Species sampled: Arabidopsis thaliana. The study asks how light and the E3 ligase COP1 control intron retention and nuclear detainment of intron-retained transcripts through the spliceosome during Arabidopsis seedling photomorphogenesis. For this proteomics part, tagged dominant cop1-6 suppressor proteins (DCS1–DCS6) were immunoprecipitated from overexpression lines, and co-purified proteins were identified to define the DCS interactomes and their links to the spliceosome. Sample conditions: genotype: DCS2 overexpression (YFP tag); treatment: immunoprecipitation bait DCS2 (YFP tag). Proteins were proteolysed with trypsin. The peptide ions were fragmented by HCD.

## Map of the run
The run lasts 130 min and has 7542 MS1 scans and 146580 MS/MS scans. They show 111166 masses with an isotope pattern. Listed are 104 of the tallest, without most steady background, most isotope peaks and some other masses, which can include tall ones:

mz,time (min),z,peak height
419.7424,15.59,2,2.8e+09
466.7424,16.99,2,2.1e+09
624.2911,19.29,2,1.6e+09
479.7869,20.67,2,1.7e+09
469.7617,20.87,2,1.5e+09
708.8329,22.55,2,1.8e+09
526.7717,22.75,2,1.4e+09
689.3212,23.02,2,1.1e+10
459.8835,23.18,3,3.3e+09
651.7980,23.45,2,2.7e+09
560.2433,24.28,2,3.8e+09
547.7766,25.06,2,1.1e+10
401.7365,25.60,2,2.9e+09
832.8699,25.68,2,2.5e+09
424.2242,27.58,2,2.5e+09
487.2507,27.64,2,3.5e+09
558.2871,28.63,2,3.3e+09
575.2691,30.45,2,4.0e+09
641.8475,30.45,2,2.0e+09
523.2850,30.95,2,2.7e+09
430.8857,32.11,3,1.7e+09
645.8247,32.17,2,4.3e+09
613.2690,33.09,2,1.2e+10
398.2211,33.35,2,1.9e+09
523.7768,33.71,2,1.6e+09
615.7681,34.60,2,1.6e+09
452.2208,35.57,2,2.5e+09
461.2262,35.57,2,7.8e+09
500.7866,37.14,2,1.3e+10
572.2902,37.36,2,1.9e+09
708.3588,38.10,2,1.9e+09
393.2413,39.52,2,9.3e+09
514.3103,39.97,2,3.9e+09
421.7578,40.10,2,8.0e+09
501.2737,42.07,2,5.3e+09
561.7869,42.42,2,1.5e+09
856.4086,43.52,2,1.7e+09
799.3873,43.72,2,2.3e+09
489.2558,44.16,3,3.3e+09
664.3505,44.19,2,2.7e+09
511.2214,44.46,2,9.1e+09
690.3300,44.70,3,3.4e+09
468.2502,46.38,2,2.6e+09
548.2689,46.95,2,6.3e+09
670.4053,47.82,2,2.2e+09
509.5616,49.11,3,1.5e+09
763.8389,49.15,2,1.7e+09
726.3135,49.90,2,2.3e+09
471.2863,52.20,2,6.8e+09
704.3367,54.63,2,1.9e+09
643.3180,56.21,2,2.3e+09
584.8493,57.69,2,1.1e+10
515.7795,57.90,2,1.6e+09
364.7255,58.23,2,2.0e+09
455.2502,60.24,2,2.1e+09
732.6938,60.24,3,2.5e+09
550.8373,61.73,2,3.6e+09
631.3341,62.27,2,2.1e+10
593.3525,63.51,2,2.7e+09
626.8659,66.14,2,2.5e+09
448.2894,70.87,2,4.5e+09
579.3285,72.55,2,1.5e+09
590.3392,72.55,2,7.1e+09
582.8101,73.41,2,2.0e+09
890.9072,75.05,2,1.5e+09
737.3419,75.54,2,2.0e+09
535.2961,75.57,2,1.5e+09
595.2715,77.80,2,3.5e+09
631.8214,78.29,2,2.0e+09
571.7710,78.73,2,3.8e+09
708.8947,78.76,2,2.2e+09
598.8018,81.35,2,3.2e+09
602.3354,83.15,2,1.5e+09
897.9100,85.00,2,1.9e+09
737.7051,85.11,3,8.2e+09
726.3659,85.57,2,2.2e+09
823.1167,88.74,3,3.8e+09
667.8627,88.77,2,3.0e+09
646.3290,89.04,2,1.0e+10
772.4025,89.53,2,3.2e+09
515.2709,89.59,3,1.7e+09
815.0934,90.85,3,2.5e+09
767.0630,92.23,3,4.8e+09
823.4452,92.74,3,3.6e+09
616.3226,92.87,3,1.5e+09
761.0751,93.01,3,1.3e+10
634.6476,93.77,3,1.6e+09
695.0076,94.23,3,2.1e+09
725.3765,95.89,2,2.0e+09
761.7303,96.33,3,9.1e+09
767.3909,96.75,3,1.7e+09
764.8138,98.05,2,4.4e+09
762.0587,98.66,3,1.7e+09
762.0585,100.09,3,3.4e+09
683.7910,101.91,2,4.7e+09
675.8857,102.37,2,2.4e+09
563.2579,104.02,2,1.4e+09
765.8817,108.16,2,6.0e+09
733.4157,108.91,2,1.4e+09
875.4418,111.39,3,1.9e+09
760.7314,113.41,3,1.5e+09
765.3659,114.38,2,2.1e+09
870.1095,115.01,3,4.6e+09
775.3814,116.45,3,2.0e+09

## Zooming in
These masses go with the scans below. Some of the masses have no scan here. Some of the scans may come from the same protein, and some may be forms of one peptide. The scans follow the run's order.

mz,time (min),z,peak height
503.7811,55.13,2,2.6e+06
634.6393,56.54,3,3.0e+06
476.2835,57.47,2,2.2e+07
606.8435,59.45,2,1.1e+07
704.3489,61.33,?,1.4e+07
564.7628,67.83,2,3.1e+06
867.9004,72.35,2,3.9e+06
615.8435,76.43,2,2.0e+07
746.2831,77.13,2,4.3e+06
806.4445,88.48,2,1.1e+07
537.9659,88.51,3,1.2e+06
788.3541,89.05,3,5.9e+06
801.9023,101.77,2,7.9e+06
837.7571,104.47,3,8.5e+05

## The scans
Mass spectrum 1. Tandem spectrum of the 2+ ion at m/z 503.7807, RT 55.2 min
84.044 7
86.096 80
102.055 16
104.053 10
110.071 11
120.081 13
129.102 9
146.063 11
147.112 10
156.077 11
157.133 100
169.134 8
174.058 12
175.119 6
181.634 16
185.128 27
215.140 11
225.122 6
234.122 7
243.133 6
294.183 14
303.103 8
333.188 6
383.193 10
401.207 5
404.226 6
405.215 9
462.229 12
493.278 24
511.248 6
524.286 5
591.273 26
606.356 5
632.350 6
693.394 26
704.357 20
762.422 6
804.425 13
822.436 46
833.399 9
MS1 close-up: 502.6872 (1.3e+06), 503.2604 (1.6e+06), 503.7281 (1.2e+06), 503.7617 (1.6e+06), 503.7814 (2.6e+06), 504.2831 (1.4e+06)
Assigned peaks:
y1 +K	147.112
y2 +F	294.183
y4 +AQ	493.278
y5 +I	606.356
y6 +S	693.394
y7 +E	822.436
b2 +AI	185.128
b4 +ES	401.207
y1-H2O	129.102
y3-H2O	404.226
y3-NH3	405.215
y7-H2O	804.425
b4-H2O	383.193
a2	157.133
IE-CO internal	215.140
IE-H2O internal	225.122
IE internal	243.133
imm. E-H2O	84.044
imm. L/I	86.096
imm. E	102.055
imm. F	120.081
Top candidate: AIESIAQFK
Confidence: confident, 99%
Protein: Methionine S-methyltransferase (MMT1, Q9LTB2)

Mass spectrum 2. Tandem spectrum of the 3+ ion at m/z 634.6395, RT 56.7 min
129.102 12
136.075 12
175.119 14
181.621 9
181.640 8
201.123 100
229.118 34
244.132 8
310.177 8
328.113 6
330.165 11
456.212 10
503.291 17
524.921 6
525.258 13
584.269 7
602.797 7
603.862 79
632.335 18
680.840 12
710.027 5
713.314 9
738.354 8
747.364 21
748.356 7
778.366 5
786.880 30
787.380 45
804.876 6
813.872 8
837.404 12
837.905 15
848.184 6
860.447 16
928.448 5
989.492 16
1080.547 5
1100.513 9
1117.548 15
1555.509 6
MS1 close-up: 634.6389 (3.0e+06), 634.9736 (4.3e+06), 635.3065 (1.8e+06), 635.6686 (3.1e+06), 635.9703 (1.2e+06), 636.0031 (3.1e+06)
Assigned peaks:
y1 +R	175.119
y4 +SLQ	503.291
y5 +E	632.335
y6 +D	747.364
y7 +L	860.447
y8 +E	989.492
y9 +Q	1117.548
y11++ +DK	680.840
y12++ +D	738.354
y13++ +P	786.880
y13+++	524.921
y14++ +T	837.404
b2 +DI	229.118
b3 +T	330.165
y9-NH3	1100.513
y13-NH3++	778.366
a2	201.123
PDD internal	328.113
PDDK internal	456.212
PDDKQ internal	584.269
PDDKQE internal	713.314
y13++ isotope	787.380
y14++ isotope	837.905
Top candidate: DITPDDKQELDESLQR
Confidence: confident, 99%
Protein: Phosphoenolpyruvate carboxylase 3 (PPC3, Q84VW9)

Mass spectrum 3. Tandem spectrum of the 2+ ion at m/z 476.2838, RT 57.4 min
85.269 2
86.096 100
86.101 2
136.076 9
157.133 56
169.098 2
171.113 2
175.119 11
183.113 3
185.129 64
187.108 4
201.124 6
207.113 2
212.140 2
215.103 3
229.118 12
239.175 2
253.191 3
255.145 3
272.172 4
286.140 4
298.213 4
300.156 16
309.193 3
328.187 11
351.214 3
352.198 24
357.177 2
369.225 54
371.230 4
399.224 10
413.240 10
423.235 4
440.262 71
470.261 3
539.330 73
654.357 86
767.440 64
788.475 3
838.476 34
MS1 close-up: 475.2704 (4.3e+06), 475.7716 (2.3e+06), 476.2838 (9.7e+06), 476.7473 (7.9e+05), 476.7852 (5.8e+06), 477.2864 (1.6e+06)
Assigned peaks: none made
Top candidate: unidentified

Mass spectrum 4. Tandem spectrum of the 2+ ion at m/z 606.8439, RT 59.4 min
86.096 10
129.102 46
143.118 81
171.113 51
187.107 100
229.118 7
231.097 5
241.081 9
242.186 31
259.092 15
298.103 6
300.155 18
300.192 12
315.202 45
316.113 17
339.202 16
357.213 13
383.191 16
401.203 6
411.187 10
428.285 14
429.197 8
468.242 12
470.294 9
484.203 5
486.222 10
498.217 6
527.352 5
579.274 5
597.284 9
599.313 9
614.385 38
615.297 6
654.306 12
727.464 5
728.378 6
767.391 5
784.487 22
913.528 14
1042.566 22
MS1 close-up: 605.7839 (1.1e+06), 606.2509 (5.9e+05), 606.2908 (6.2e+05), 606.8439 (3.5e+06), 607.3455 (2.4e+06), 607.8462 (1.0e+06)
Assigned peaks:
y2 +PA	187.107
y3 +K	315.202
y4 +I	428.285
y5 +V	527.352
y6 +S	614.385
y7 +I	727.464
y8 +G	784.487
y9 +E	913.528
y10 +E	1042.566
b2 +AV	171.113
b3 +E	300.155
b4 +E	429.197
b5 +G	486.222
b4-H2O	411.187
b8-H2O	767.391
a2	143.118
a4	401.203
VE internal	229.118
EE-CO internal	231.097
EE-H2O internal	241.081
IK internal	242.186
EE internal	259.092
EEG-H2O internal	298.103
ISV internal	300.192
EEG internal	316.113
GISV internal	357.213
imm. L/I	86.096
Top candidate: AVEEGISVIKPA
Confidence: confident, 99%
Protein: Methionine S-methyltransferase (MMT1, Q9LTB2)

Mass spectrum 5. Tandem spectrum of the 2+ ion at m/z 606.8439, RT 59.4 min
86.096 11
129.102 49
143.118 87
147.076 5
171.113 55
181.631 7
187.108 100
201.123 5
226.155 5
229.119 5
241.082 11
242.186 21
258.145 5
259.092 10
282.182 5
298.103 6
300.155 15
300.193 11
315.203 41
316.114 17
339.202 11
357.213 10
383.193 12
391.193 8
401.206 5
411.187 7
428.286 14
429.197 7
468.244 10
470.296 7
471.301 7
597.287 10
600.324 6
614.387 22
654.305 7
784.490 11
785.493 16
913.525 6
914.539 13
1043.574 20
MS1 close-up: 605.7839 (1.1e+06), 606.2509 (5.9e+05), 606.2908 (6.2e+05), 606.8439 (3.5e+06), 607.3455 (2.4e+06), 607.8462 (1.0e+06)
The same precursor as scan 4 and at about the same time. Shared peaks include that scan's b2, b3, b4, y2, y3, y4, y6 and y8.
Assigned peaks:
y2 +PA	187.108
y3 +K	315.203
y4 +I	428.286
y6 +SV	614.387
y8 +GI	784.490
b2 +AV	171.113
b3 +E	300.155
b4 +E	429.197
b4-H2O	411.187
a2	143.118
a4	401.206
IS internal	201.123
KP internal	226.155
VE internal	229.119
EE-H2O internal	241.082
IK internal	242.186
GIS internal	258.145
EE internal	259.092
ISV-H2O internal	282.182
EEG-H2O internal	298.103
ISV internal	300.193
EEG internal	316.114
GISV internal	357.213
imm. L/I	86.096
Top candidate: AVEEGISVIKPA
Confidence: confident, 99%
Protein: Methionine S-methyltransferase (MMT1, Q9LTB2)

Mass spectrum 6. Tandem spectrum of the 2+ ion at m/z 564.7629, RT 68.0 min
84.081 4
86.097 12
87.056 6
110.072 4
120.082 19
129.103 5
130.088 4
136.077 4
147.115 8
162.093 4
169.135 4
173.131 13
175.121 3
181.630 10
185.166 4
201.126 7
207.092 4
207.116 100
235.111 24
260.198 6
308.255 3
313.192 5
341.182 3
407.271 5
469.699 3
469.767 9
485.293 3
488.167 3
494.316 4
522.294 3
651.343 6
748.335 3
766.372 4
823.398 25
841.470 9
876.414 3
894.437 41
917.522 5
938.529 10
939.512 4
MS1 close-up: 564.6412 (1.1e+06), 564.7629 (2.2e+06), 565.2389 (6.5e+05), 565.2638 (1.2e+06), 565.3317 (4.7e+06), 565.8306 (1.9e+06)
Assigned peaks:
y1 +K	147.115
y2 +L	260.198
y3 +F	407.271
y4 +D	522.294
y5 +E	651.343
y6 +D	766.372
y7 +G	823.398
y8 +A	894.437
b2 +SF	235.111
y1-H2O	129.103
y1-NH3	130.088
y8-H2O	876.414
a2	207.116
imm. K-NH3	84.081
imm. L/I	86.097
imm. F	120.082
Top candidate: SFAGDEDFLK
Confidence: confident, 99%
Protein: Uncharacterized oxidoreductase At4g09670 (At4g09670, Q9SZ83)

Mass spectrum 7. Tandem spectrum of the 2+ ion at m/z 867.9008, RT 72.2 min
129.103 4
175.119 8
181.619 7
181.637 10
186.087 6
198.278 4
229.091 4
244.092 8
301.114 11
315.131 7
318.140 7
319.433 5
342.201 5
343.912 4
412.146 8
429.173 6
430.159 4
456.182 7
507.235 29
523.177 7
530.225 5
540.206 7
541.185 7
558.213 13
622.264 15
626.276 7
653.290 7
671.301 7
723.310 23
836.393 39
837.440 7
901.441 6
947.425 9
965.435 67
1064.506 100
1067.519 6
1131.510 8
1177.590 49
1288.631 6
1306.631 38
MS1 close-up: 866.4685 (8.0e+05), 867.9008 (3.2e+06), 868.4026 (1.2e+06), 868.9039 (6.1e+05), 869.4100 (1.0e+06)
Assigned peaks:
y1 +R	175.119
y4 +SNM	507.235
y5 +D	622.264
y6 +T	723.310
y7 +L	836.393
y8 +E	965.435
y9 +V	1064.506
y10 +I	1177.590
y11 +E	1306.631
b3 +AGD	244.092
b4 +G	301.114
b5 +Q	429.173
b6 +E	558.213
b7 +I	671.301
y8-H2O	947.425
y11-H2O	1288.631
b5-NH3	412.146
b6-H2O	540.206
b6-NH3	541.185
b7-H2O	653.290
a6	530.225
GQ internal	186.087
GQE internal	315.131
EIV internal	342.201
DGQE internal	430.159
Top candidate: AGDGQEIVELTDSNMR
Confidence: confident, 99%
Protein: Methionine S-methyltransferase (MMT1, Q9LTB2)

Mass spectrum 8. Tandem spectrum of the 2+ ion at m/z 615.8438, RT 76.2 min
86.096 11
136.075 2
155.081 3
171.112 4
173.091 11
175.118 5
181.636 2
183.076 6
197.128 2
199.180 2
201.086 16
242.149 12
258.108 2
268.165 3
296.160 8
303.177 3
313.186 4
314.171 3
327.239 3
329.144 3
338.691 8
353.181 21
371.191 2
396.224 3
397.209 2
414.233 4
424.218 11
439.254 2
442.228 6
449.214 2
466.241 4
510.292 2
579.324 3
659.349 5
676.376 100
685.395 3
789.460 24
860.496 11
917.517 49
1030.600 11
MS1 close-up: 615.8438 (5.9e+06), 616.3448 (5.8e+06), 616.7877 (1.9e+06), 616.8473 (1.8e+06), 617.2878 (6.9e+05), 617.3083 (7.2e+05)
Assigned peaks:
y1 +R	175.118
y2 +Q	303.177
y3 +Y	466.241
y4 +L	579.324
y5 +P	676.376
y5++	338.691
y6 +L	789.460
y7 +A	860.496
y8 +G	917.517
y9 +L	1030.600
b2 +EA	201.086
b3 +L	314.171
b4 +G	371.191
b5 +A	442.228
y3-NH3	449.214
y5-NH3	659.349
b2-H2O	183.076
b3-H2O	296.160
b4-H2O	353.181
b5-H2O	424.218
a2	173.091
a5	414.233
LG internal	171.112
ALG internal	242.149
ALGA internal	313.186
imm. L/I	86.096
imm. Y	136.075
Top candidate: EALGALPLYQR
Confidence: confident, 99%
Protein: Cytochrome b-c1 complex subunit 7-1, mitochondrial (QCR7-1, Q9SUU5) (or a close relative)

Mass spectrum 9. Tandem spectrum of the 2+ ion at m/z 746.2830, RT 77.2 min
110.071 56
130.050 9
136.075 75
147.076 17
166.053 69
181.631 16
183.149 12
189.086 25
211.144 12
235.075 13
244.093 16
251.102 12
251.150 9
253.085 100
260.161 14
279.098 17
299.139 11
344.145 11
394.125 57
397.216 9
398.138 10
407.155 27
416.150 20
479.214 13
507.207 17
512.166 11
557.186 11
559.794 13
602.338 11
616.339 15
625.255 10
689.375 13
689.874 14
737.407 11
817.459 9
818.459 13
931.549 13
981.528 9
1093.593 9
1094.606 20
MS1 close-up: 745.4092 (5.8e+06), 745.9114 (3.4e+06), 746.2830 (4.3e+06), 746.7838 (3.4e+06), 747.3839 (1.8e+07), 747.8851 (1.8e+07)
Assigned peaks:
y1 +M(ox)	166.053
y2 +S	253.085
y3 +Y	416.150
b2 +YD	279.098
b3 +D	394.125
b4 +L	507.207
y2-CH4SO	189.086
y2-H2O	235.075
y3-H2O	398.138
a2	251.102
a4	479.214
DQ internal	244.093
DDL internal	344.145
YDQ internal	407.155
imm. Y	136.075
Top candidate: YDDLYDQYYSM(ox)
Confidence: confident, 99%
Protein: Cytochrome b-c1 complex subunit 7-1, mitochondrial (QCR7-1, Q9SUU5)

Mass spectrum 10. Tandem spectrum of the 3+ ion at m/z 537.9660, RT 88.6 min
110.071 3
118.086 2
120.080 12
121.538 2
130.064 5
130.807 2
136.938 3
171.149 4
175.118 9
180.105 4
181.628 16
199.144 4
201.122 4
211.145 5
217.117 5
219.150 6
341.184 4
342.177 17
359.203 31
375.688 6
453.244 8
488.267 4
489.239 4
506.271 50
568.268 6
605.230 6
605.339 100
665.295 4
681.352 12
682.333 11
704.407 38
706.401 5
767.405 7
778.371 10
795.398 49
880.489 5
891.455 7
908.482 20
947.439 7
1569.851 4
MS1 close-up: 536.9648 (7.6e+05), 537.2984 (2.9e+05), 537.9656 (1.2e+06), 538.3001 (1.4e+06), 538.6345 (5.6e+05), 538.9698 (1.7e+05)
Assigned peaks:
y1 +R	175.118
y3 +PS	359.203
y3++	180.105
y4 +F	506.271
y5 +V	605.339
y6 +V	704.407
b2 +IP	211.145
b6	681.352
b7 +N	795.398
b8 +I	908.482
y3-NH3	342.177
b7-NH3	778.371
b8-NH3	891.455
a7	767.405
a8	880.489
VV-CO internal	171.149
VV internal	199.144
PINQ internal	453.244
PINQD internal	568.268
imm. F	120.080
Top candidate: IPINQDNIVVFPSR
Confidence: confident, 99%
Protein: Methionine S-methyltransferase (MMT1, Q9LTB2)

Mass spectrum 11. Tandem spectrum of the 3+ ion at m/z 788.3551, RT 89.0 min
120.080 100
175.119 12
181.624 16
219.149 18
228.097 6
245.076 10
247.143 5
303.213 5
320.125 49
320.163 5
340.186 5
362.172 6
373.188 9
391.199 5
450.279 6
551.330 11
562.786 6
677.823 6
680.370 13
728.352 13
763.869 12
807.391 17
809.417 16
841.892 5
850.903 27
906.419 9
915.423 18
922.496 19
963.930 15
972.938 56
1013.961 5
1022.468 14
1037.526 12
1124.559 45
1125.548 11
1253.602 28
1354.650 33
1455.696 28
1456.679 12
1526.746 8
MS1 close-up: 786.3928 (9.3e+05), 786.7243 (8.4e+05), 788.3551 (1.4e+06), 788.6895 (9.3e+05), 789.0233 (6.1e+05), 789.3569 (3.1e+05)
Assigned peaks:
y1 +R	175.119
y2 +K	303.213
y3 +F	450.279
y4 +T	551.330
y5 +E	680.370
y6 +E	809.417
y7 +I	922.496
y8 +D	1037.526
y9 +S	1124.559
y9++	562.786
y10 +E	1253.602
y11 +T	1354.650
y11++	677.823
y12 +T	1455.696
y12++	728.352
y13 +A	1526.746
y13++	763.869
y14++ +S	807.391
y15++ +S	850.903
y16++ +E	915.423
y17++ +D	972.938
y18++ +V	1022.468
b3 +GDF	320.125
y15-H2O++	841.892
y16-H2O++	906.419
y17-H2O++	963.930
y18-NH3++	1013.961
FV-CO internal	219.149
DE internal	245.076
FV internal	247.143
DFV internal	362.172
imm. F	120.080
Top candidate: GDFVDESSATTESDIEETFKR
Confidence: confident, 99%
Protein: Phosphoenolpyruvate carboxylase 3 (PPC3, Q84VW9)

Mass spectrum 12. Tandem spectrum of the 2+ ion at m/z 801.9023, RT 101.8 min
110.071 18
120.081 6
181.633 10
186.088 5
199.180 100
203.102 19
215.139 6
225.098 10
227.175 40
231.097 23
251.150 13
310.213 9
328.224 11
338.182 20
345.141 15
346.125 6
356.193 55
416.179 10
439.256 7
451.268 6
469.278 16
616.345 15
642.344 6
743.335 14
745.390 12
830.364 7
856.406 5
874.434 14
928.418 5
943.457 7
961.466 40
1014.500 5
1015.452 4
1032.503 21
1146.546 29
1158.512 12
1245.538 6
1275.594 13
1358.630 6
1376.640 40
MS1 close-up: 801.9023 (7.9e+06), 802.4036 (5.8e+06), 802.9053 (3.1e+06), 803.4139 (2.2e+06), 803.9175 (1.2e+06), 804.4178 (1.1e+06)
Assigned peaks:
y3 +HSL	356.193
y4 +L	469.278
y5 +F	616.345
y6 +E	745.390
y7 +E	874.434
y8 +S	961.466
y9 +A	1032.503
y10 +N	1146.546
y11 +E	1275.594
y12 +T	1376.640
b2 +LI	227.175
b3 +T	328.224
b6 +ENA	642.344
y3-H2O	338.182
y4-H2O	451.268
y8-H2O	943.457
y9-H2O	1014.500
y12-H2O	1358.630
b3-H2O	310.213
b4-H2O	439.256
a2	199.180
NA internal	186.088
TE-CO internal	203.102
IT internal	215.139
HS internal	225.098
TE internal	231.097
LH internal	251.150
TEN internal	345.141
SEE internal	346.125
TENA internal	416.179
imm. H	110.071
imm. F	120.081
Top candidate: LITENASEEFLHSL
Confidence: confident, 99%
Protein: Methionine S-methyltransferase (MMT1, Q9LTB2)

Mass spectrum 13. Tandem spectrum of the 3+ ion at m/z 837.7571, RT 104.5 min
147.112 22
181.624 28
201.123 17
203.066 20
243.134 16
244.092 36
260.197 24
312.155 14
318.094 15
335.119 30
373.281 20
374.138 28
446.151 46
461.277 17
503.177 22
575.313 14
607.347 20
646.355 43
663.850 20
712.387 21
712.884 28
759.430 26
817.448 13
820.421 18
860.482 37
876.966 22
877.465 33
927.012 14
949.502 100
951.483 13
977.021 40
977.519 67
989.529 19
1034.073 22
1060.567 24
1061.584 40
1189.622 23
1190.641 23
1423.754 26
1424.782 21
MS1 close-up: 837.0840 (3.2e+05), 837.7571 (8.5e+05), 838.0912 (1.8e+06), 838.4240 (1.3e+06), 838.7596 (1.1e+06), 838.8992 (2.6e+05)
Assigned peaks:
y1 +K	147.112
y2 +I	260.197
y3 +L	373.281
y9	1061.584
y11++ +HQ	663.850
y12 +P	1423.754
y12++	712.387
y14++ +ES	820.421
y15++ +I	876.966
y17++ +TV	977.021
b2 +SD	203.066
b3 +D	318.094
b4 +Q	446.151
y12++ isotope	712.884
y15++ isotope	877.465
y17++ isotope	977.519
Top candidate: SDDQITVIESPHQSDLMIELIK
Confidence: confident, 99%
Protein: Methionine S-methyltransferase (MMT1, Q9LTB2)

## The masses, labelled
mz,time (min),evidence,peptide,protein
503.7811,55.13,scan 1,AIESIAQFK,MMT1
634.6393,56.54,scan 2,DITPDDKQELDESLQR,PPC3
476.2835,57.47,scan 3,unknown,-
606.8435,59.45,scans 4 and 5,AVEEGISVIKPA,MMT1
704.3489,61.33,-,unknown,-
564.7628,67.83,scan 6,SFAGDEDFLK,At4g09670
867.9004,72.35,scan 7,AGDGQEIVELTDSNMR,MMT1
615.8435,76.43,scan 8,EALGALPLYQR,QCR7-1 (or a close relative)
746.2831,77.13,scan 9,YDDLYDQYYSM(ox),QCR7-1
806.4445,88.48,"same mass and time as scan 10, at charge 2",IPINQDNIVVFPSR,MMT1
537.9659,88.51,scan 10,IPINQDNIVVFPSR,MMT1
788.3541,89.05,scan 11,GDFVDESSATTESDIEETFKR,PPC3
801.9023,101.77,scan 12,LITENASEEFLHSL,MMT1
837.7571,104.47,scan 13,SDDQITVIESPHQSDLMIELIK,MMT1

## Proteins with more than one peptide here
- Scans 1, 4, 5, 7, 10, 12 and 13: 6 peptides of Methionine S-methyltransferase (MMT1, Q9LTB2). These scans cover residues 221-234, 256-267, 441-454, 498-519, 1006-1021 and 1058-1066 of its 1071 residues.
- Scans 2 and 11: 2 peptides of Phosphoenolpyruvate carboxylase 3 (PPC3, Q84VW9). These scans cover residues 125-145 and 200-215 of its 968 residues.
- Scans 8 and 9: 2 peptides of Cytochrome b-c1 complex subunit 7-1, mitochondrial (QCR7-1, Q9SUU5). These scans cover residues 35-45 and 109-119 of its 122 residues. 1 of the peptides could also come from a close relative.